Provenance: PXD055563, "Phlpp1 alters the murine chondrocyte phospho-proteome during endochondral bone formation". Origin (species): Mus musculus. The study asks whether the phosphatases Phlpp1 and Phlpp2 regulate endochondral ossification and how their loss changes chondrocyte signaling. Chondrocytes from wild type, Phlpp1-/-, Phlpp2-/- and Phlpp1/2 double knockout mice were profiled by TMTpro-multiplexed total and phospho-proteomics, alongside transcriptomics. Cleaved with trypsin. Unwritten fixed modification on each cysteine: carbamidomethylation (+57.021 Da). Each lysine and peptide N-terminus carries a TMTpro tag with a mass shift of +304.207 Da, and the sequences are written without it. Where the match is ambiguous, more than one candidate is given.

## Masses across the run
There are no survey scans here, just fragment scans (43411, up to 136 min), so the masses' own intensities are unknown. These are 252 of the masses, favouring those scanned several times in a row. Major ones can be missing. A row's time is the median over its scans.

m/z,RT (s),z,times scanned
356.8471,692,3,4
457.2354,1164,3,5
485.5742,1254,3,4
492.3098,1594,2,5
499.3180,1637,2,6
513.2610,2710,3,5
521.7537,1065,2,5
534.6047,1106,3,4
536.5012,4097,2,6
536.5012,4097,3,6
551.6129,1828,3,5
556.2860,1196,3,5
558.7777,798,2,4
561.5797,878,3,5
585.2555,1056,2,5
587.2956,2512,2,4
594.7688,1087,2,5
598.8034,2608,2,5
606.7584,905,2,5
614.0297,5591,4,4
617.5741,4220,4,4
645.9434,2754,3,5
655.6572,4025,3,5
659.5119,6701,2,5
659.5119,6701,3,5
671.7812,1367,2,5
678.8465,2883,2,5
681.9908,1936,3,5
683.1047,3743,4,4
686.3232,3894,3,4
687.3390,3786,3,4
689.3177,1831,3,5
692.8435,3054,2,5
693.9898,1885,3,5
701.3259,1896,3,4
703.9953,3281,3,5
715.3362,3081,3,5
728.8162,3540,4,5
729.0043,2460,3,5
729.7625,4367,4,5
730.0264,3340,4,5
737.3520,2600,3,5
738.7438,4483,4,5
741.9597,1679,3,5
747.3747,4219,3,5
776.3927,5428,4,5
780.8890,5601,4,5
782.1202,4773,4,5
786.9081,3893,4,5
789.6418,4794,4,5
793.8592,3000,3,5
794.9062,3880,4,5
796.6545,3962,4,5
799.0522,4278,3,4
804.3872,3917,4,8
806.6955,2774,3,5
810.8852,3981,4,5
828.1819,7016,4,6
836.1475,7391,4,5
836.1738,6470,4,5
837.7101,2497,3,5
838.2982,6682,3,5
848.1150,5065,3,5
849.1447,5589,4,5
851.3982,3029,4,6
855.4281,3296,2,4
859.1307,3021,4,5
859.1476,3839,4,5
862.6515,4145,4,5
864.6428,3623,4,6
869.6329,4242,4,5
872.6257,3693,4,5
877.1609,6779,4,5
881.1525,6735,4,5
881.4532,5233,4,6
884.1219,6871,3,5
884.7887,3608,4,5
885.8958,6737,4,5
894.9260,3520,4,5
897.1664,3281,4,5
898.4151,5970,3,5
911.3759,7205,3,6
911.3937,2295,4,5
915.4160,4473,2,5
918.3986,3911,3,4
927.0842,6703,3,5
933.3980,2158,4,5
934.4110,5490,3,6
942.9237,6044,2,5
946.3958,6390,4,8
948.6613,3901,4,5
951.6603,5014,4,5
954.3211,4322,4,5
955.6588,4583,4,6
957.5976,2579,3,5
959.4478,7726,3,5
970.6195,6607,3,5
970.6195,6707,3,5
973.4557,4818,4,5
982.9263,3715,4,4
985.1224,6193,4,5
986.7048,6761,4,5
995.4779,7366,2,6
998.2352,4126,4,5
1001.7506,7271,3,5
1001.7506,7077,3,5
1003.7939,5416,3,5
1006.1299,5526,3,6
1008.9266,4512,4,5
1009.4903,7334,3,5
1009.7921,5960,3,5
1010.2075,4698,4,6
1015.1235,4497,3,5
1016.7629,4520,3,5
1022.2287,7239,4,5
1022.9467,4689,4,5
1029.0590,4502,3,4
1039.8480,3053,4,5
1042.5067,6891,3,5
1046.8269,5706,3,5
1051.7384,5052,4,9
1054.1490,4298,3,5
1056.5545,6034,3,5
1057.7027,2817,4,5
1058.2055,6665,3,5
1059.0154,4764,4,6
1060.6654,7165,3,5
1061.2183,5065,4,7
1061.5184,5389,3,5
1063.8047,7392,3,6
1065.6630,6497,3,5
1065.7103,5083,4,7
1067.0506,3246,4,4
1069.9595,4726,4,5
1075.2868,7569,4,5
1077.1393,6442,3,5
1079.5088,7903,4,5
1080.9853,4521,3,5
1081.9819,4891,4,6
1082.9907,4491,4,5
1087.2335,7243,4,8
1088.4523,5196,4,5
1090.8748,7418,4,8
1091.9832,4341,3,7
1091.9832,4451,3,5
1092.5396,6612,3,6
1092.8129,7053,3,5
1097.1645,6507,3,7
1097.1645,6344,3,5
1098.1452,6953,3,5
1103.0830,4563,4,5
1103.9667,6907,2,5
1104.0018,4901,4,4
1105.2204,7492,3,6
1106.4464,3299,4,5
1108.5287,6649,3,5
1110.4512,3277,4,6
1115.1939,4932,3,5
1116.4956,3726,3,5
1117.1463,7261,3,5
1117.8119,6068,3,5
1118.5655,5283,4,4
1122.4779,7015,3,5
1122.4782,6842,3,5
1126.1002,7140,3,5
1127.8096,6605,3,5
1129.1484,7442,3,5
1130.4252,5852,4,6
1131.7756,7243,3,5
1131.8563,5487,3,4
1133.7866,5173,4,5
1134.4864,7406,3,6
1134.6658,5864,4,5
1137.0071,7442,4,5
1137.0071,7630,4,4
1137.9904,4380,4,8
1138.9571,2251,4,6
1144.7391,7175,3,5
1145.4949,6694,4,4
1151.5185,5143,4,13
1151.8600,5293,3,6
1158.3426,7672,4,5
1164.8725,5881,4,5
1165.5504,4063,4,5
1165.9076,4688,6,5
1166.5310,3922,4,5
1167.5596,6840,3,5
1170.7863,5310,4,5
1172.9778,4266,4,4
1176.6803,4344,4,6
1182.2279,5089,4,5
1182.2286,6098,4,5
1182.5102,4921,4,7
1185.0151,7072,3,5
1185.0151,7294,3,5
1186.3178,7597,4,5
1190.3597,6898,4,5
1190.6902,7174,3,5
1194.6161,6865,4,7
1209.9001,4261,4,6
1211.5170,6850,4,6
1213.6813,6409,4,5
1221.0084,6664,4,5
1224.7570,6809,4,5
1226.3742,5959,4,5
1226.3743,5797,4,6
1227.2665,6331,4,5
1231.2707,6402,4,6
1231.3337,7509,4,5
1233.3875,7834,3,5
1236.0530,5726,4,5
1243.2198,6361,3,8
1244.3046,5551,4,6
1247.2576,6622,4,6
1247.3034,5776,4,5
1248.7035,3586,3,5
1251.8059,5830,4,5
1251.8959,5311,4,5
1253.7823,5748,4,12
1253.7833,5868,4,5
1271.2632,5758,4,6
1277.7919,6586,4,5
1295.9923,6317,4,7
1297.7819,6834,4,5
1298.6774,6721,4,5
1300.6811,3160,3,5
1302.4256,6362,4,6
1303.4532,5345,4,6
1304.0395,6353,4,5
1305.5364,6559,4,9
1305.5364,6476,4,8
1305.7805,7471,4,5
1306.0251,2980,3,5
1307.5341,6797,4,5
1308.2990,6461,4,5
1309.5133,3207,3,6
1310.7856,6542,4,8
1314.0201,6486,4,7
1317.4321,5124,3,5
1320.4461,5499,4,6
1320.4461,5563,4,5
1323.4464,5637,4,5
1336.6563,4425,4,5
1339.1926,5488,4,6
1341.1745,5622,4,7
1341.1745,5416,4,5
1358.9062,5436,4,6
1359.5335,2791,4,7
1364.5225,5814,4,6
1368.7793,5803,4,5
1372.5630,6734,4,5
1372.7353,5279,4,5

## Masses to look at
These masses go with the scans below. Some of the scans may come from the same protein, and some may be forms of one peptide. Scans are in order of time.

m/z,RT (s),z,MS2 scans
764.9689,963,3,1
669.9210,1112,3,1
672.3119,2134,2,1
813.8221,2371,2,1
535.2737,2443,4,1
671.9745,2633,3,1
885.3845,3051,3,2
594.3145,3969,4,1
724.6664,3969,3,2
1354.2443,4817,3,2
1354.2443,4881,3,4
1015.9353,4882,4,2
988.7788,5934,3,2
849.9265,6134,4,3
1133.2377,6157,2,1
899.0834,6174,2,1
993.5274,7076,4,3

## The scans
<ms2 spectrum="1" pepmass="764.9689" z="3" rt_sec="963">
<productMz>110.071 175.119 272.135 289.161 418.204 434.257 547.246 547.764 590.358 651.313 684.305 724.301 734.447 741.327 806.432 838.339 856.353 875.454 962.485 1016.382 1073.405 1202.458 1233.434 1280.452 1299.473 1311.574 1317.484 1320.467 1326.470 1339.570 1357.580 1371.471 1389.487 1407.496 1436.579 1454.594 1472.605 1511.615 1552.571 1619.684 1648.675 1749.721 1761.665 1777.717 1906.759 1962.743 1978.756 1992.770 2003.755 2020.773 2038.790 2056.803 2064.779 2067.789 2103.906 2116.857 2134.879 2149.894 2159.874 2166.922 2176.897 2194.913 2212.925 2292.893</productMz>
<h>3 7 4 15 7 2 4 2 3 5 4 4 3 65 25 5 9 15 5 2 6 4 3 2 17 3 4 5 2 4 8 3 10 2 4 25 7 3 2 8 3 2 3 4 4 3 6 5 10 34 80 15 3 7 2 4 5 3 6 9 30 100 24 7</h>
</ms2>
What each peak is: 110.071 -> immonium H, 175.119 -> y1, 272.135 -> y2-NH3, 289.161 -> y2, 418.204 -> y3, 434.257 -> b1, 547.246 -> y4, 590.358 -> b2, 684.305 -> y5, 724.301 -> y6-NH3, 741.327 -> y6, 806.432 -> b4, 838.339 -> y7-H2O, 856.353 -> y7, 875.454 -> b5-H2O, 962.485 -> b6-H3PO4, 1016.382 -> y8, 1073.405 -> y9, 1233.434 -> y10, 1339.570 -> b9-H3PO4, 1389.487 -> y12-H3PO4, 1454.594 -> b10-H3PO4, 1511.615 -> b11-H3PO4, 1552.571 -> b10, 1648.675 -> b12-H3PO4, 1761.665 -> y15-H3PO4, 1777.717 -> b13-H3PO4, 1906.759 -> b14-H3PO4, 2292.893 -> precursor
Likeliest peptide: ERTDSS(ph)CGCN(deam)GHEENR - probable, 90%
Source protein: Rho-related GTP-binding protein RhoJ (Rhoj, Q9ER71)

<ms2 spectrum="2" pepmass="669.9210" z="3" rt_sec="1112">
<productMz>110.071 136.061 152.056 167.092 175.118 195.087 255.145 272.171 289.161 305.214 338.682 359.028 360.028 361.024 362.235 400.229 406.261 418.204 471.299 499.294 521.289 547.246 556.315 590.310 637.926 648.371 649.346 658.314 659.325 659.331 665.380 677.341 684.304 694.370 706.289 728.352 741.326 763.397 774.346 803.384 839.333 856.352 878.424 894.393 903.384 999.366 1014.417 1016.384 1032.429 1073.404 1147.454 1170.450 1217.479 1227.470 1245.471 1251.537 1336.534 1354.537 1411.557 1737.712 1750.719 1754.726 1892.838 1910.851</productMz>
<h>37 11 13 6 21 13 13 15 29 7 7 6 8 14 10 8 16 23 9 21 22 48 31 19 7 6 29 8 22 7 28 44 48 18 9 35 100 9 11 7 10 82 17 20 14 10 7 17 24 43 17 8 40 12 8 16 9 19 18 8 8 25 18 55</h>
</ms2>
Against scan 1, this peptide measures about 285.14 Da lighter. Recurring here: scan 1's y2, y3, y4, y5, y6, y7, y8 and y9. Shifted by that mass: that scan's b4 to 521.289 (b2 here).
What each peak is: 110.071 -> immonium H, 167.092 -> int GH-CO, 175.118 -> y1, 195.087 -> int GH, 289.161 -> y2, 305.214 -> intact tag, 406.261 -> b1, 418.204 -> y3, 521.289 -> b2, 547.246 -> y4, 590.310 -> b3-H2O, 677.341 -> b4-H3PO4, 684.304 -> y5, 741.326 -> y6, 839.333 -> y7-NH3, 856.352 -> y7, 894.393 -> b6-H3PO4, 1016.384 -> y8, 1073.404 -> y9
Likeliest peptide: TDSS(ph)CGCN(deam)GHEENR - probable, 90%
Source protein: Rho-related GTP-binding protein RhoJ (Rhoj, Q9ER71)

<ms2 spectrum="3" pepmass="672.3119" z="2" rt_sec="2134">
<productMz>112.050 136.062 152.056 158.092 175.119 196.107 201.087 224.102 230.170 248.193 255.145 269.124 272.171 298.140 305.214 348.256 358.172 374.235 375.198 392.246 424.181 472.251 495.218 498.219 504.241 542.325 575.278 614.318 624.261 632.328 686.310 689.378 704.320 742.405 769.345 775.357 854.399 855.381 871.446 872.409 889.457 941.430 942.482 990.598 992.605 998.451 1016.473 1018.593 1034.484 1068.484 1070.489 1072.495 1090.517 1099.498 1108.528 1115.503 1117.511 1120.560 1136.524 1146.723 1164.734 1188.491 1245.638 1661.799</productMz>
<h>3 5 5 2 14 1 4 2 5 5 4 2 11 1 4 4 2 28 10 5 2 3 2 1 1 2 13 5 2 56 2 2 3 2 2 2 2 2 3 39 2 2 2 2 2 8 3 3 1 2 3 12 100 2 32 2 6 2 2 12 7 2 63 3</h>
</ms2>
What each peak is: 158.092 -> y1-NH3, 175.119 -> y1, 305.214 -> intact tag, 358.172 -> y3-NH3, 375.198 -> y3, 504.241 -> y4, 542.325 -> b3-H3PO4, 575.278 -> y5, 686.310 -> y6-H2O, 704.320 -> y6, 742.405 -> b5-H3PO4, 769.345 -> b4, 775.357 -> y7, 854.399 -> y8-H2O, 855.381 -> y8-NH3, 871.446 -> b6-H3PO4, 872.409 -> y8, 942.482 -> b7-H3PO4
Likeliest peptide: S(ph)PAEAEAER - secure, 99%
Source protein: Wee1-like protein kinase (Wee1, P47810)

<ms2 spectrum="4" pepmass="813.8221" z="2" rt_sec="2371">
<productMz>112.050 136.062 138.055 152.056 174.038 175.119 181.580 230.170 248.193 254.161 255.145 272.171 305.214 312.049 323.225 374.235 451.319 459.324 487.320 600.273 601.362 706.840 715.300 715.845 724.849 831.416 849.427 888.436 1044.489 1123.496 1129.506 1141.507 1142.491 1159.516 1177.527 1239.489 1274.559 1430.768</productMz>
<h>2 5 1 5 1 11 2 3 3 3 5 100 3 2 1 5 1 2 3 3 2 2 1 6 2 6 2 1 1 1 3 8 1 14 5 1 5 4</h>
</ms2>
What each peak is: 175.119 -> y1, 254.161 -> y2-H2O, 255.145 -> y2-NH3, 272.171 -> y2, 305.214 -> intact tag, 487.320 -> b2-H3PO4, 600.273 -> y6-H3PO4, 601.362 -> b3-H3PO4, 715.300 -> y7-H3PO4, 831.416 -> b5-H3PO4, 888.436 -> b6-H3PO4, 1142.491 -> b8-H3PO4
Likeliest peptide: S(ph)INDDGS(ph)SDPR - uncertain, 50%; else S(ph)INDDGSS(ph)DPR - uncertain, 45%
Source protein: Atrophin-1 (Atn1, O35126)

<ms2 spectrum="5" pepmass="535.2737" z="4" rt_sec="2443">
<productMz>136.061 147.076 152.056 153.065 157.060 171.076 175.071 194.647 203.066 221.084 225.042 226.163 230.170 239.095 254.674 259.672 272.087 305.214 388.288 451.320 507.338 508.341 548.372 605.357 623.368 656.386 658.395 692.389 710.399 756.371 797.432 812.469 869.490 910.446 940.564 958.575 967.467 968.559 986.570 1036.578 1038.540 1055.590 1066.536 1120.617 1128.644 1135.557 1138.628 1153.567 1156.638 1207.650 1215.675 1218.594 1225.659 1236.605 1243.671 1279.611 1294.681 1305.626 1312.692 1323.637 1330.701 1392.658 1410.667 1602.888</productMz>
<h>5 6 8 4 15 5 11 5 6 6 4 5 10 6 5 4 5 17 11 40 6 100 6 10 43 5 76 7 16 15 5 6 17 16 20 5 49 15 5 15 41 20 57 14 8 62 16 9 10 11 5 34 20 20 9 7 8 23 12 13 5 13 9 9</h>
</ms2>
What each peak is: 147.076 -> int SS-CO, 157.060 -> int SS-H2O, 175.071 -> int SS, 203.066 -> int SD, 226.163 -> y1^2+, 254.674 -> y2^2+, 259.672 -> b2^2+, 305.214 -> intact tag, 451.320 -> y1, 508.341 -> y2, 605.357 -> y3-H2O, 623.368 -> y3, 658.395 -> b4-H3PO4, 692.389 -> y4-H2O, 710.399 -> y4, 756.371 -> b4, 797.432 -> y5, 812.469 -> b6-H3PO4, 869.490 -> b7-H3PO4, 910.446 -> b6, 967.467 -> b7, 968.559 -> b8-H3PO4, 1038.540 -> a8, 1055.590 -> b9-H3PO4, 1066.536 -> b8, 1135.557 -> b9-H2O, 1153.567 -> b9, 1156.638 -> b10-H3PO4, 1236.605 -> b10-H2O, 1243.671 -> b11-H3PO4, 1323.637 -> b11-H2O, 1330.701 -> b12-H3PO4, 1410.667 -> b12-H2O
Likeliest peptide: GRAS(ph)PGGVSTSSSDGK - secure, 99%
Source protein: Atrophin-1 (Atn1, O35126)

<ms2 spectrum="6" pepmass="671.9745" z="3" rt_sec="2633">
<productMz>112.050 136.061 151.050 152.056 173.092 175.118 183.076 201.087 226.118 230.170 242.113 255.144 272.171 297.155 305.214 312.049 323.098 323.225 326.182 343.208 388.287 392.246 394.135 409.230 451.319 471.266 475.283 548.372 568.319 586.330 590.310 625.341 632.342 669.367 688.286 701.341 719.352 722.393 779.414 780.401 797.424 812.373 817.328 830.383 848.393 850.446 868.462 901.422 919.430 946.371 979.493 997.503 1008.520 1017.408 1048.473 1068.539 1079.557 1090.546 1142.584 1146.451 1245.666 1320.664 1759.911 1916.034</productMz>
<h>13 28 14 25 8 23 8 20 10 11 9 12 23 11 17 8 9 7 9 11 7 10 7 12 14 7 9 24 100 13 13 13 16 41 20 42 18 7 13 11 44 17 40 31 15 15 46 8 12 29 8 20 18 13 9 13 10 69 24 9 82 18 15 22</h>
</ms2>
What each peak is: 173.092 -> int EA-CO, 175.118 -> y1, 183.076 -> int EA-H2O, 201.087 -> int EA, 226.118 -> int PQ, 255.144 -> y2-NH3, 272.171 -> y2, 297.155 -> int PQA, 305.214 -> intact tag, 326.182 -> y3-NH3, 343.208 -> y3, 392.246 -> b1, 471.266 -> y4, 475.283 -> b2-H3PO4, 568.319 -> y5, 590.310 -> b3-H3PO4, 669.367 -> y6, 688.286 -> b3, 719.352 -> b4-H3PO4, 779.414 -> y7-H2O, 780.401 -> y7-NH3, 797.424 -> y7, 817.328 -> b4, 848.393 -> b5-H3PO4, 850.446 -> y8-H2O, 868.462 -> y8, 919.430 -> b6-H3PO4, 946.371 -> b5, 979.493 -> y9-H2O, 997.503 -> y9, 1017.408 -> b6, 1048.473 -> b7-H3PO4, 1068.539 -> y10, 1146.451 -> b7
Likeliest peptide: ST(ph)DEEAEAQTPQAPR - secure, 98%
Source protein: REST corepressor 3 (Rcor3, A0A0A6YXM5)

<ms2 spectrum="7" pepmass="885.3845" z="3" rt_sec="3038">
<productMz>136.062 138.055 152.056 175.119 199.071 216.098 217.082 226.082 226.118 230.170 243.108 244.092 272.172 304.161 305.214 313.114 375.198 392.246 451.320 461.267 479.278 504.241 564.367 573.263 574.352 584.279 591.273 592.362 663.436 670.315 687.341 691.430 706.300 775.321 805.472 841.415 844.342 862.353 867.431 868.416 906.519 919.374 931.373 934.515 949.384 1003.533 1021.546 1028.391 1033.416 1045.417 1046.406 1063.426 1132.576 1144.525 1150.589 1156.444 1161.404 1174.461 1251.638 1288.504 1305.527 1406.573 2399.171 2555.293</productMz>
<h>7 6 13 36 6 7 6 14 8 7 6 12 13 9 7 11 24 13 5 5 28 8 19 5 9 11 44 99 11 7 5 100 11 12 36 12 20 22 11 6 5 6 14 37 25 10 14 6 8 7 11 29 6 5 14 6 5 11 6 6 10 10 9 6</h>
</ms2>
What each peak is: 175.119 -> y1, 199.071 -> int ES-H2O, 216.098 -> int TN, 217.082 -> int ES, 226.082 -> int NE-H2O, 243.108 -> int NQ, 244.092 -> int NE, 304.161 -> y2, 305.214 -> intact tag, 375.198 -> y3, 392.246 -> b1, 461.267 -> b2-H2O, 479.278 -> b2, 504.241 -> y4, 564.367 -> a3, 573.263 -> y5-H2O, 574.352 -> b3-H2O, 591.273 -> y5, 592.362 -> b3, 663.436 -> a4, 691.430 -> b4, 706.300 -> y6, 775.321 -> y7-H3PO4, 805.472 -> b5, 862.353 -> y8-H3PO4, 906.519 -> a6, 934.515 -> b6, 949.384 -> y9-H3PO4, 1003.533 -> b7-H2O, 1021.546 -> b7, 1063.426 -> y10-H3PO4, 1132.576 -> b8-H2O, 1150.589 -> b8, 1161.404 -> y10, 1251.638 -> b9, 1305.527 -> y12-H3PO4, 1406.573 -> y13-H3PO4
Likeliest peptide: SSLVNESETNQNSSS(ph)DSEAER - favoured, 80%; else SSLVNESETNQNSS(ph)SDSEAER - outside chance, 15%
Source protein: CTNNB1 binding N-teminal domain-containing protein (Q8C3Y9)

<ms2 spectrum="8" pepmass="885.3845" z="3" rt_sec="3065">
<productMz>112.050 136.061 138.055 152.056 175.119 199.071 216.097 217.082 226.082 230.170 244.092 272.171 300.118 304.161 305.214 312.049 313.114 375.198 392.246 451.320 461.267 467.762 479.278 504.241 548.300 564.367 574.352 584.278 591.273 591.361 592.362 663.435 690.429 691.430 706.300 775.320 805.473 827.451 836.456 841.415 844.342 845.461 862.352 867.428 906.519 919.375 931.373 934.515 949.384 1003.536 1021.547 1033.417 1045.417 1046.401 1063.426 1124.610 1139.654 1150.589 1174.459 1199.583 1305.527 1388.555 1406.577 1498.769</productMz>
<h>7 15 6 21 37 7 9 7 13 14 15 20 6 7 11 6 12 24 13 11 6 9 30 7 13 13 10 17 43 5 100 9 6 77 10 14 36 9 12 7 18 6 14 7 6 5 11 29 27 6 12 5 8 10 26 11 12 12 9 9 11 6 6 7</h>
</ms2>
What each peak is: 175.119 -> y1, 199.071 -> int ES-H2O, 216.097 -> int TN, 217.082 -> int ES, 226.082 -> int NE-H2O, 244.092 -> int NE, 304.161 -> y2, 305.214 -> intact tag, 375.198 -> y3, 392.246 -> b1, 461.267 -> b2-H2O, 479.278 -> b2, 504.241 -> y4, 564.367 -> a3, 574.352 -> b3-H2O, 591.273 -> y5, 592.362 -> b3, 663.435 -> a4, 691.430 -> b4, 706.300 -> y6, 775.320 -> y7-H3PO4, 805.473 -> b5, 862.352 -> y8-H3PO4, 906.519 -> a6, 934.515 -> b6, 949.384 -> y9-H3PO4, 1003.536 -> b7-H2O, 1021.547 -> b7, 1063.426 -> y10-H3PO4, 1150.589 -> b8, 1305.527 -> y12-H3PO4, 1406.577 -> y13-H3PO4
Likeliest peptide: SSLVNESETNQNSSS(ph)DSEAER - probable, 90%; else SSLVNESETNQNSS(ph)SDSEAER - outside chance, 5%
Source protein: CTNNB1 binding N-teminal domain-containing protein (Q8C3Y9)

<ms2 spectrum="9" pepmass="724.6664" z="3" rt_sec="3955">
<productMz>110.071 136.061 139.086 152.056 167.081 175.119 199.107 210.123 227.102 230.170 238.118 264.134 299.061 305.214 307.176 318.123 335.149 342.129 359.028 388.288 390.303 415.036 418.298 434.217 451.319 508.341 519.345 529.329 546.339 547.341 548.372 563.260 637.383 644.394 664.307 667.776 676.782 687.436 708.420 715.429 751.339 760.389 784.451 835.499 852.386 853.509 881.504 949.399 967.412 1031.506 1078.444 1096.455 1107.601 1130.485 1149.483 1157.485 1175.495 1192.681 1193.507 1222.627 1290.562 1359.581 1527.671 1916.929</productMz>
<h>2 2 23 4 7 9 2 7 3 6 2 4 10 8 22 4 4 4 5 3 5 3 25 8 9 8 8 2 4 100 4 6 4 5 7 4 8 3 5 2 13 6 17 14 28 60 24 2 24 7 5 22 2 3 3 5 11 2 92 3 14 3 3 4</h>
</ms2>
What each peak is: 175.119 -> y1, 199.107 -> int EP-CO, 227.102 -> int EP, 305.214 -> intact tag, 318.123 -> y2-NH3, 335.149 -> y2, 342.129 -> int PED, 390.303 -> a1, 418.298 -> b1, 434.217 -> y3, 519.345 -> a2, 529.329 -> b2-H2O, 547.341 -> b2, 563.260 -> y4, 644.394 -> b3, 664.307 -> y5, 687.436 -> a4, 715.429 -> b4, 751.339 -> y6, 784.451 -> b5-H3PO4, 852.386 -> y7, 881.504 -> b6-H3PO4, 949.399 -> y8-H2O, 967.412 -> y8, 1078.444 -> y9-H2O, 1096.455 -> y9, 1107.601 -> b8-H3PO4, 1175.495 -> y10-H2O, 1193.507 -> y10, 1222.627 -> b9-H3PO4, 1290.562 -> y11, 1359.581 -> y12-H3PO4, 1527.671 -> y14-H3PO4
Likeliest peptide: LEPAS(ph)PPEDTSTEVCR - secure, 99%
Source protein: General transcription factor II-I repeat domain-containing protein 1 (Gtf2ird1, Q9JI57)

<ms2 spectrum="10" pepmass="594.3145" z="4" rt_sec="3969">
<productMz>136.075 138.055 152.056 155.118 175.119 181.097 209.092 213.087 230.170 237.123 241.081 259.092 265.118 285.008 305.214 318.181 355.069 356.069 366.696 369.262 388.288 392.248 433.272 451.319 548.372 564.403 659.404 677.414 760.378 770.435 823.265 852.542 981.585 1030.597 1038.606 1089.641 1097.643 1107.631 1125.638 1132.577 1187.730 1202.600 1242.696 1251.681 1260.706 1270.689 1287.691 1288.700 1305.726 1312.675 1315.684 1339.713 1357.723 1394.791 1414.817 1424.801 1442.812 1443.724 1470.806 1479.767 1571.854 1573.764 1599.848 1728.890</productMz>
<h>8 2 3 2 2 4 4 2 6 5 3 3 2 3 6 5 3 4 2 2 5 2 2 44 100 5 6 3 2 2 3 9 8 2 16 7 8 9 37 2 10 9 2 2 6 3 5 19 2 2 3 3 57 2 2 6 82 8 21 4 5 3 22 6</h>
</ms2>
What each peak is: 136.075 -> immonium Y, 241.081 -> int EE-H2O, 259.092 -> int EE, 305.214 -> intact tag, 369.262 -> b1^2+, 451.319 -> y1, 548.372 -> y2, 659.404 -> y3-H2O, 677.414 -> y3, 852.542 -> b2, 981.585 -> b3, 1038.606 -> b4, 1097.643 -> a5, 1107.631 -> b5-H2O, 1125.638 -> b5, 1260.706 -> a6, 1270.689 -> b6-H2O, 1288.700 -> b6, 1357.723 -> b7-H3PO4, 1470.806 -> b8-H3PO4, 1599.848 -> b9-H3PO4, 1728.890 -> b10-H3PO4
Likeliest peptide: KDEGSYS(ph)LEEPK - secure, 99%
Source protein: Syndecan-1 (Sdc1, P18828)

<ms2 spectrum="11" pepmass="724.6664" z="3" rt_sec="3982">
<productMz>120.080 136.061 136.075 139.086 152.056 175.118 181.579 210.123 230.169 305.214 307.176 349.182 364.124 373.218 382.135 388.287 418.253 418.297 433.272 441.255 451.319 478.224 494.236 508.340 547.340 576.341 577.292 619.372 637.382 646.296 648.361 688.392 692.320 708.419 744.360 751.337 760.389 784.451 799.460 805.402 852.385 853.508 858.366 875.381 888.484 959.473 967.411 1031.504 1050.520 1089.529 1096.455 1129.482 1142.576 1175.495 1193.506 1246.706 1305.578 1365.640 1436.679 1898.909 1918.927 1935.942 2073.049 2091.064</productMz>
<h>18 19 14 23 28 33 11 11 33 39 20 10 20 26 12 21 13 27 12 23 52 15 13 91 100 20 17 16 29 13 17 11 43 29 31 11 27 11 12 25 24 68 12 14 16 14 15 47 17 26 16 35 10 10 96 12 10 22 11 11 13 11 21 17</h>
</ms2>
Same precursor as scan 9 and at about the same time. Recurring here: scan 9's b1, b2, y1, y6, y7, y8, y9 and y10.
What each peak is: 175.118 -> y1, 305.214 -> intact tag, 418.297 -> b1, 547.340 -> b2, 646.296 -> y5-H2O, 751.337 -> y6, 784.451 -> b5-H3PO4, 852.385 -> y7, 967.411 -> y8, 1096.455 -> y9, 1175.495 -> y10-H2O, 1193.506 -> y10
Likeliest peptide: LEPAS(ph)PPEDTSTEVCR - secure, 99%
Source protein: General transcription factor II-I repeat domain-containing protein 1 (Gtf2ird1, Q9JI57)

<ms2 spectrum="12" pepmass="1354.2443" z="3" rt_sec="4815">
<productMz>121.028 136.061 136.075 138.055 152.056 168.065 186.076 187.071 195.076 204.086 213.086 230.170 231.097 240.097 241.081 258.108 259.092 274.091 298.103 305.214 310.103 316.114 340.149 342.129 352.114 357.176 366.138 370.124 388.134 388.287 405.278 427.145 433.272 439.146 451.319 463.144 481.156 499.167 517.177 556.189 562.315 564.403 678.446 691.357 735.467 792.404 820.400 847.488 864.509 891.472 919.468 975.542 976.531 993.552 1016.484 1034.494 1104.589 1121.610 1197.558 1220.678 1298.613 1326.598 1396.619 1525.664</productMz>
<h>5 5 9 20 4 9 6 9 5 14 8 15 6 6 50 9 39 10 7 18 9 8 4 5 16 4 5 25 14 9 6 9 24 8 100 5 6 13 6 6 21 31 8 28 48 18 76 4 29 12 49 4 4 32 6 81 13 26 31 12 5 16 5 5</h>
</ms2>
What each peak is: 136.075 -> immonium Y, 187.071 -> int EG, 231.097 -> int EE-CO, 240.097 -> int QE-H2O, 241.081 -> int EE-H2O, 258.108 -> int QE, 259.092 -> int EE, 298.103 -> int EEG-H2O, 305.214 -> intact tag, 316.114 -> int EEG, 357.176 -> int EVQ, 370.124 -> int EEE-H2O, 388.134 -> int EEE, 405.278 -> a1, 433.272 -> b1, 451.319 -> y1, 517.177 -> int EEEE, 562.315 -> b2, 564.403 -> y2, 678.446 -> y3, 691.357 -> b3, 735.467 -> y4, 792.404 -> a4, 820.400 -> b4, 847.488 -> y5-NH3, 864.509 -> y5, 891.472 -> a5, 919.468 -> b5, 975.542 -> y6-H2O, 976.531 -> y6-NH3, 993.552 -> y6, 1016.484 -> b6-H2O, 1034.494 -> b6, 1104.589 -> y7-NH3, 1121.610 -> y7, 1197.558 -> b7, 1220.678 -> y8, 1298.613 -> a8, 1326.598 -> b8
Likeliest peptide: QEEEVDYES(ph)EEEGEEEEEEEVQEEGNIK - secure, 99%
Source protein: DNA-directed RNA polymerase I subunit RPA1 (Polr1a, O35134)

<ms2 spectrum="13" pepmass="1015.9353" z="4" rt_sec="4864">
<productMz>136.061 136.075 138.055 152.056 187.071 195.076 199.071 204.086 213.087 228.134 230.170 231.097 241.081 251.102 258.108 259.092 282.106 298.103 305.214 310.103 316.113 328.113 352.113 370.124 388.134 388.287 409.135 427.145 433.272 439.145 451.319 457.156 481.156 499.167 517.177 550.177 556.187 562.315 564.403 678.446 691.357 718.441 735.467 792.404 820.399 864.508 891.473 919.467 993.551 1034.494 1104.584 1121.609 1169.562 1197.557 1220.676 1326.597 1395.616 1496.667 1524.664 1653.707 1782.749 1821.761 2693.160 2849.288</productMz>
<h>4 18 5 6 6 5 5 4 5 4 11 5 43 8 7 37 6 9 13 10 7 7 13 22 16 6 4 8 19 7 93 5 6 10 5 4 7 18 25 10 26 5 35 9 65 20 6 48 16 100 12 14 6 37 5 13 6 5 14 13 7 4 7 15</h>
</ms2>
The same neutral mass as scan 12, at another charge. Recurring here: scan 12's y1, y2, y3, y4, y5, y6, y7 and y8.
What each peak is: 136.075 -> immonium Y, 187.071 -> int EG, 228.134 -> int VQ, 231.097 -> int EE-CO, 241.081 -> int EE-H2O, 258.108 -> int QE, 259.092 -> int EE, 298.103 -> int EEG-H2O, 305.214 -> intact tag, 316.113 -> int EEG, 370.124 -> int EEE-H2O, 388.134 -> int EEE, 433.272 -> b1, 451.319 -> y1, 517.177 -> int EEEE, 562.315 -> b2, 564.403 -> y2, 678.446 -> y3, 691.357 -> b3, 718.441 -> y4-NH3, 735.467 -> y4, 792.404 -> a4, 820.399 -> b4, 864.508 -> y5, 891.473 -> a5, 919.467 -> b5, 993.551 -> y6, 1034.494 -> b6, 1104.584 -> y7-NH3, 1121.609 -> y7, 1169.562 -> a7, 1197.557 -> b7, 1220.676 -> y8, 1326.597 -> b8, 1395.616 -> b9-H3PO4, 1524.664 -> b10-H3PO4, 1653.707 -> b11-H3PO4, 1782.749 -> b12-H3PO4
Likeliest peptide: QEEEVDYES(ph)EEEGEEEEEEEVQEEGNIK - secure, 99%
Source protein: DNA-directed RNA polymerase I subunit RPA1 (Polr1a, O35134)

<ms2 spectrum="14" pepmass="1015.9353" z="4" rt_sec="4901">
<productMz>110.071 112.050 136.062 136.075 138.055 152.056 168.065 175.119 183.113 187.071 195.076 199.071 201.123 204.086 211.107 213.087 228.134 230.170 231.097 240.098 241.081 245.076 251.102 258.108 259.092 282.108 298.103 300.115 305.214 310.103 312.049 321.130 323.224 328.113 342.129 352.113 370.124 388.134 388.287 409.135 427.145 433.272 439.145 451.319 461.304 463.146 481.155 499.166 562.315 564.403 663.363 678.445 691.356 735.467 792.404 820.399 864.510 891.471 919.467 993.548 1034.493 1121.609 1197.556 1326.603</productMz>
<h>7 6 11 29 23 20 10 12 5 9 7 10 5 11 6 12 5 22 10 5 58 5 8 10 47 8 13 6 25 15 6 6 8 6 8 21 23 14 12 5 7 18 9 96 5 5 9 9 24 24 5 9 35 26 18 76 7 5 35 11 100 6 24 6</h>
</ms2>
The same precursor as scan 13. Shared peaks include scan 13's b8, y1, y2, y3, y4, y5, y6 and y7.
What each peak is: 136.075 -> immonium Y, 187.071 -> int EG, 228.134 -> int VQ, 231.097 -> int EE-CO, 240.098 -> int QE-H2O, 241.081 -> int EE-H2O, 258.108 -> int QE, 259.092 -> int EE, 305.214 -> intact tag, 370.124 -> int EEE-H2O, 388.134 -> int EEE, 433.272 -> b1, 451.319 -> y1, 562.315 -> b2, 564.403 -> y2, 663.363 -> a3, 678.445 -> y3, 691.356 -> b3, 735.467 -> y4, 792.404 -> a4, 820.399 -> b4, 864.510 -> y5, 891.471 -> a5, 919.467 -> b5, 993.548 -> y6, 1034.493 -> b6, 1121.609 -> y7, 1197.556 -> b7, 1326.603 -> b8
Likeliest peptide: QEEEVDYES(ph)EEEGEEEEEEEVQEEGNIK - secure, 99%
Source protein: DNA-directed RNA polymerase I subunit RPA1 (Polr1a, O35134)

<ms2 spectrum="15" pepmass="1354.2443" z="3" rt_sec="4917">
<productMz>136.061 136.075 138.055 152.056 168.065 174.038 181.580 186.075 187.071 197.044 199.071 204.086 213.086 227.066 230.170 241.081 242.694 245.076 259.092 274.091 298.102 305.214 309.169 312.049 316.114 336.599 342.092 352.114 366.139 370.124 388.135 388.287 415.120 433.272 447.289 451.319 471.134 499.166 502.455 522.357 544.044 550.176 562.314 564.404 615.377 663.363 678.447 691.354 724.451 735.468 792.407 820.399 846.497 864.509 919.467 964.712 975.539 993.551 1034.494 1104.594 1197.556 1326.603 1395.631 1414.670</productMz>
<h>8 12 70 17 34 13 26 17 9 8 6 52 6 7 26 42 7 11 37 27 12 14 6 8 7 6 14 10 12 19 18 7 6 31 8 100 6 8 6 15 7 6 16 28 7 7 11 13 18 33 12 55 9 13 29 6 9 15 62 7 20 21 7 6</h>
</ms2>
Same precursor as scan 12, but 2 min later. The peaks in common include that scan's b7, b8, y1, y2, y3, y4, y5 and y6.
What each peak is: 136.075 -> immonium Y, 187.071 -> int EG, 241.081 -> int EE-H2O, 259.092 -> int EE, 298.102 -> int EEG-H2O, 305.214 -> intact tag, 316.114 -> int EEG, 370.124 -> int EEE-H2O, 388.135 -> int EEE, 433.272 -> b1, 451.319 -> y1, 562.314 -> b2, 564.404 -> y2, 663.363 -> a3, 678.447 -> y3, 691.354 -> b3, 735.468 -> y4, 792.407 -> a4, 820.399 -> b4, 846.497 -> y5-H2O, 864.509 -> y5, 919.467 -> b5, 975.539 -> y6-H2O, 993.551 -> y6, 1034.494 -> b6, 1104.594 -> y7-NH3, 1197.556 -> b7, 1326.603 -> b8, 1395.631 -> b9-H3PO4
Likeliest peptide: QEEEVDYES(ph)EEEGEEEEEEEVQEEGNIK - secure, 99%
Source protein: DNA-directed RNA polymerase I subunit RPA1 (Polr1a, O35134)

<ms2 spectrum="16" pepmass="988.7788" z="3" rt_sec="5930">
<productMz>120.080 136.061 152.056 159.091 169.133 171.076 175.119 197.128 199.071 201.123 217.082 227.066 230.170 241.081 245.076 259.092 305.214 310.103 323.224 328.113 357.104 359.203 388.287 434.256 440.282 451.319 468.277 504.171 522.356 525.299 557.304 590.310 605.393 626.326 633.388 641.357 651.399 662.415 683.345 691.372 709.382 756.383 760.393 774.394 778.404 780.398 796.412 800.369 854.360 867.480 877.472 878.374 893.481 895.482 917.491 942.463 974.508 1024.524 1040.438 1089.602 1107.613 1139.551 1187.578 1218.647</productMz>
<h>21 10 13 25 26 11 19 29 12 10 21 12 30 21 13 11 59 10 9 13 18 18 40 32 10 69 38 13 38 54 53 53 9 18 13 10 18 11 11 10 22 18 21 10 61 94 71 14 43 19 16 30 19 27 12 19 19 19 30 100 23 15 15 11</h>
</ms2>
What each peak is: 159.091 -> immonium W, 175.119 -> y1, 305.214 -> intact tag, 359.203 -> y3, 434.256 -> b1, 557.304 -> y5, 590.310 -> b3-H3PO4, 626.326 -> y6-H3PO4, 683.345 -> y7-H3PO4, 774.394 -> b5-H3PO4, 780.398 -> y8-H3PO4, 854.360 -> b5-H2O, 878.374 -> y8, 893.481 -> y9-H3PO4, 1040.438 -> b6-H2O, 1089.602 -> y11-H3PO4, 1187.578 -> y11, 1218.647 -> y12-H3PO4
Likeliest peptide: ESS(ph)PSWSTDSSLEPVLPGS(ph)PTPSR - favoured, 80%; else ES(ph)SPSWSTDSSLEPVLPGS(ph)PTPSR - outside chance, 20%
Source protein: LIM domain-containing protein 1 (Limd1, Q9QXD8)

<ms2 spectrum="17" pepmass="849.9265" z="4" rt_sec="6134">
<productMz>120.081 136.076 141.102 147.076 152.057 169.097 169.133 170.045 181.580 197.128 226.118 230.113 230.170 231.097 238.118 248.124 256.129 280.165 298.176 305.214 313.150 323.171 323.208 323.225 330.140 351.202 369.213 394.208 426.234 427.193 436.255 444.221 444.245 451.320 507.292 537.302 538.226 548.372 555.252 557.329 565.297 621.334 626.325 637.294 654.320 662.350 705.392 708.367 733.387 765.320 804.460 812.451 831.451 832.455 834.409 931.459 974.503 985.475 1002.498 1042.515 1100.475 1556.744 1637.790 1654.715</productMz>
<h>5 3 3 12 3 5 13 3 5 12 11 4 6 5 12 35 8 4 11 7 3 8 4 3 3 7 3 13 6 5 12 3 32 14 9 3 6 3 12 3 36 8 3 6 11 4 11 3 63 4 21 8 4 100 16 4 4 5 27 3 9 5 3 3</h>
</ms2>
What each peak is: 141.102 -> int PA-CO, 147.076 -> y1, 169.097 -> int PA, 169.133 -> int VP-CO, 197.128 -> int VP, 226.118 -> int PQ, 230.113 -> y2-H2O, 231.097 -> y2-NH3, 238.118 -> int PAS-H2O, 248.124 -> y2, 256.129 -> int PAS, 280.165 -> int SLP-H2O, 298.176 -> int SLP, 305.214 -> intact tag, 313.150 -> int PQS, 323.171 -> int PPQ, 330.140 -> int QSN, 369.213 -> int PASL, 394.208 -> int PPQA, 426.234 -> y4-H2O, 427.193 -> int PQSN, 436.255 -> b1, 444.245 -> y4, 507.292 -> int PPQAL, 537.302 -> a2, 555.252 -> int PQSNQ, 557.329 -> y5, 565.297 -> b2, 621.334 -> int PPQALN, 654.320 -> int PQSNQV, 662.350 -> b3, 705.392 -> a4, 733.387 -> b4, 804.460 -> a5, 812.451 -> y8, 832.455 -> b5
Likeliest peptide: MEPAVPPQALNSGS(ph)PAPQSNQVPASLPVTQ - uncertain, 60%; else MEPAVPPQALNSGSPAPQS(ph)NQVPASLPVTQ - outside chance, 20%; else MEPAVPPQALNS(ph)GSPAPQSNQVPASLPVTQ - outside chance, 10%
Source protein: Mediator of RNA polymerase II transcription subunit 23 (Med23, Q80YQ2)

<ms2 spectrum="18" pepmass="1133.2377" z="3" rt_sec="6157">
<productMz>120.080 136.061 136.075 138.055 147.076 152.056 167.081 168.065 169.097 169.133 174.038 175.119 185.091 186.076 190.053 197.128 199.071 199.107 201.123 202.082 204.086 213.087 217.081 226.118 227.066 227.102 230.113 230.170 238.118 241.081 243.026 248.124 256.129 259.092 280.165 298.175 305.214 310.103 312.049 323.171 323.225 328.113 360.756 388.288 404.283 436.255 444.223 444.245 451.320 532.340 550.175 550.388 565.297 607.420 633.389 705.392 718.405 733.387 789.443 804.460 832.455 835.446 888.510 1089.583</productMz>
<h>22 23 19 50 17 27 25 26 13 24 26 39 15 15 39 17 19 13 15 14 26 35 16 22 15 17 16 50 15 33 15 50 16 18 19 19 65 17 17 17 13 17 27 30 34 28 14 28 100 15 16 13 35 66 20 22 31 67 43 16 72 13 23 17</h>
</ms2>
What each peak is: 147.076 -> y1, 230.113 -> y2-H2O, 248.124 -> y2, 305.214 -> intact tag, 436.255 -> b1, 444.245 -> y4, 565.297 -> b2, 705.392 -> a4, 733.387 -> b4, 804.460 -> a5, 832.455 -> b5
Likeliest peptide: MEPAVPPQALNSGS(ph)PAPQSNQVPASLPVTQ as its M+1 isotope - outside chance, 30%; else MEPAVPPQALNSGSPAPQSNQVPAS(ph)LPVTQ as its M+1 isotope - outside chance, 15%; else MEPAVPPQALNSGSPAPQS(ph)NQVPASLPVTQ as its M+1 isotope - outside chance, 10%; else MEPAVPPQALNS(ph)GSPAPQSNQVPASLPVTQ as its M+1 isotope - outside chance, 5%
Source protein: Mediator of RNA polymerase II transcription subunit 23 (Med23, Q80YQ2), if the peptide is right

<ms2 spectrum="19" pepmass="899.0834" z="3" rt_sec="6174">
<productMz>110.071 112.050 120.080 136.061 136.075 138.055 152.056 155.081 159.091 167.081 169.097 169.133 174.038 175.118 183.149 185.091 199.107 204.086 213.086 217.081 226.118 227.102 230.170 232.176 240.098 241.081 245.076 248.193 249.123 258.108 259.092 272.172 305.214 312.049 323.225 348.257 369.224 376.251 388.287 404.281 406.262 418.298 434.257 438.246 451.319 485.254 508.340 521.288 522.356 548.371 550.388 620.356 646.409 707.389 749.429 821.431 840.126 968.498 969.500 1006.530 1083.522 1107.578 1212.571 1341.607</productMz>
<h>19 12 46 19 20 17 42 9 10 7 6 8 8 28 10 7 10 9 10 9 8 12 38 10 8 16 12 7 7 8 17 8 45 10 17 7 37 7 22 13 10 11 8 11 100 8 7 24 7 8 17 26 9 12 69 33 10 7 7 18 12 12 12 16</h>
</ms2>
What each peak is: no assignments
Likeliest peptide: unknown

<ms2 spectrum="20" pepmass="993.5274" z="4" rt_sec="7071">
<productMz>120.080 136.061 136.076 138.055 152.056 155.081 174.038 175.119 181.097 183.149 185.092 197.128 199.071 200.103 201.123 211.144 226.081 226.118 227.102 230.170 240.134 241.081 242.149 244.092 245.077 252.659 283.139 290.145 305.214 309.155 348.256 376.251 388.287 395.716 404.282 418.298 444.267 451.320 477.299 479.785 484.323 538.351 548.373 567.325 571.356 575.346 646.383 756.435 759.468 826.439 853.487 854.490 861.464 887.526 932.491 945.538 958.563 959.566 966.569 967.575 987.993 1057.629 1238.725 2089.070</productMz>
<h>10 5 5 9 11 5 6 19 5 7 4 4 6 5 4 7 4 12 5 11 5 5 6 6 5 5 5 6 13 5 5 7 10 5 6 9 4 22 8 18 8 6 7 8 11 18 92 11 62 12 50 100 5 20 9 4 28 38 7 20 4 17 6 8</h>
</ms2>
What each peak is: 155.081 -> int PG, 175.119 -> y1, 183.149 -> int LP-CO, 185.092 -> int SP, 197.128 -> int PV, 200.103 -> int QA, 201.123 -> int LS, 211.144 -> int LP, 226.081 -> int NE-H2O, 226.118 -> int PGA, 242.149 -> int LQ, 244.092 -> int NE, 283.139 -> int PGQ, 305.214 -> intact tag, 348.256 -> a1, 376.251 -> b1, 484.323 -> y4, 571.356 -> y5, 575.346 -> b3, 646.383 -> b4, 756.435 -> y7, 759.468 -> b5, 853.487 -> y8, 887.526 -> b6, 958.563 -> b7, 966.569 -> y9, 1057.629 -> b8
Likeliest peptide: AQAALQAVS(ph)AVQSGNLSLPGATANEGTLLPGQSPVLR - outside chance, 30%; else AQAALQAVSAVQSGNLSLPGATANEGT(ph)LLPGQSPVLR - outside chance, 20%; else AQAALQAVSAVQSGNLS(ph)LPGATANEGTLLPGQSPVLR - outside chance, 15%; else AQAALQAVSAVQS(ph)GNLSLPGATANEGTLLPGQSPVLR - outside chance, 15%
Source protein: Polypyrimidine tract-binding protein 3 (Ptbp3, Q8BHD7), if the peptide is right

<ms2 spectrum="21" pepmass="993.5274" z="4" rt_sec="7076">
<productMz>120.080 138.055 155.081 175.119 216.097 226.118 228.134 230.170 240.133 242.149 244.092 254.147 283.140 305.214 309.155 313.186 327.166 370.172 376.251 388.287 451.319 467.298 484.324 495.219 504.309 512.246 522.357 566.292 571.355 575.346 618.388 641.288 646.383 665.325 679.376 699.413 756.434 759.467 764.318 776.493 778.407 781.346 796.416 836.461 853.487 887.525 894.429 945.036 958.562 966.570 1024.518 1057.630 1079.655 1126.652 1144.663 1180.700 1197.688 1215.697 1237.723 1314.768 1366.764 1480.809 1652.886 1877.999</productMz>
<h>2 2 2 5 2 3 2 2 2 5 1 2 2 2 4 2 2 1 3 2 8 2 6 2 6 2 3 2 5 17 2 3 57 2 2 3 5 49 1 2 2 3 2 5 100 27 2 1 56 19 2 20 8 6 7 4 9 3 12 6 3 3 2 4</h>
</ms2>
What each peak is: 155.081 -> int PG, 175.119 -> y1, 216.097 -> int QS, 226.118 -> int PGA, 228.134 -> int VQ, 242.149 -> int LQ, 244.092 -> int NE, 283.140 -> int PGQ, 305.214 -> intact tag, 313.186 -> int ALQ, 327.166 -> int PGAT, 370.172 -> int PGQS, 376.251 -> b1, 467.298 -> y4-NH3, 484.324 -> y4, 504.309 -> b2, 512.246 -> int PGATAN, 566.292 -> int PGQSPV, 571.355 -> y5, 575.346 -> b3, 618.388 -> a4, 646.383 -> b4, 699.413 -> y6, 756.434 -> y7, 759.467 -> b5, 836.461 -> y8-NH3, 853.487 -> y8, 887.525 -> b6, 958.562 -> b7, 966.570 -> y9, 1057.630 -> b8, 1079.655 -> y10, 1126.652 -> b9-H2O, 1144.663 -> b9, 1180.700 -> y11, 1197.688 -> b10-H2O, 1215.697 -> b10, 1237.723 -> y12, 1314.768 -> b11, 1366.764 -> y13, 1480.809 -> y14, 1652.886 -> y16, 1877.999 -> y19
Likeliest peptide: AQAALQAVSAVQSGNLS(ph)LPGATANEGTLLPGQSPVLR - uncertain, 55%; else AQAALQAVSAVQS(ph)GNLSLPGATANEGTLLPGQSPVLR - uncertain, 45%
Source protein: Polypyrimidine tract-binding protein 3 (Ptbp3, Q8BHD7)

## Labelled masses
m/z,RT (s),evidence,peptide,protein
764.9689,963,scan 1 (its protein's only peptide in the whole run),ERTDSS(ph)CGCN(deam)GHEENR,Rhoj (rests on one peptide)
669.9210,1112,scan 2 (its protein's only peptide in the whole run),TDSS(ph)CGCN(deam)GHEENR,Rhoj (rests on one peptide)
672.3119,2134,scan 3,S(ph)PAEAEAER,Wee1
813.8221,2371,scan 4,S(ph)INDDGS(ph)SDPR (site uncertain),Atn1
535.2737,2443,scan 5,GRAS(ph)PGGVSTSSSDGK,Atn1
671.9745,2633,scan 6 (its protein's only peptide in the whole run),ST(ph)DEEAEAQTPQAPR,Rcor3 (rests on one peptide)
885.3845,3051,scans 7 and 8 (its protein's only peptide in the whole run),SSLVNESETNQNSSS(ph)DSEAER (site uncertain),CTNNB1 binding N-teminal domain-containing protein (Q8C3Y9) (rests on one peptide)
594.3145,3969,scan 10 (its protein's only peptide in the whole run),KDEGSYS(ph)LEEPK,Sdc1 (rests on one peptide)
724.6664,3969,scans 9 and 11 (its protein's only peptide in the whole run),LEPAS(ph)PPEDTSTEVCR,Gtf2ird1 (rests on one peptide)
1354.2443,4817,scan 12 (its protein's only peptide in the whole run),QEEEVDYES(ph)EEEGEEEEEEEVQEEGNIK,Polr1a (rests on one peptide)
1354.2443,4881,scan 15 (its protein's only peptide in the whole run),QEEEVDYES(ph)EEEGEEEEEEEVQEEGNIK,Polr1a (rests on one peptide)
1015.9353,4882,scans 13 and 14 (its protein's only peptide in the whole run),QEEEVDYES(ph)EEEGEEEEEEEVQEEGNIK,Polr1a (rests on one peptide)
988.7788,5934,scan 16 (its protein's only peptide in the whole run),ESS(ph)PSWSTDSSLEPVLPGS(ph)PTPSR (site uncertain),Limd1 (rests on one peptide)
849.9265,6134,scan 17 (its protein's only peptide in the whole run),MEPAVPPQALNSGS(ph)PAPQSNQVPASLPVTQ (site uncertain),Med23 (rests on one peptide)
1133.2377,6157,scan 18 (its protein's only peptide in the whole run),MEPAVPPQALNSGS(ph)PAPQSNQVPASLPVTQ as its M+1 isotope (only a guess),"Med23, if the peptide is right (rests on one peptide)"
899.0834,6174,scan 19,unassigned,-
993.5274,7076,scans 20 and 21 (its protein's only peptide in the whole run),AQAALQAVSAVQSGNLS(ph)LPGATANEGTLLPGQSPVLR (site uncertain),Ptbp3 (rests on one peptide)

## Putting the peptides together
- Scans 1 and 2: 2 peptides of Rho-related GTP-binding protein RhoJ (Rhoj, Q9ER71). These scans cover residues 5-20 of its 214 residues.
- Scans 4 and 5: 2 peptides of Atrophin-1 (Atn1, O35126). These scans cover residues 31-46 and 112-122 of its 1175 residues.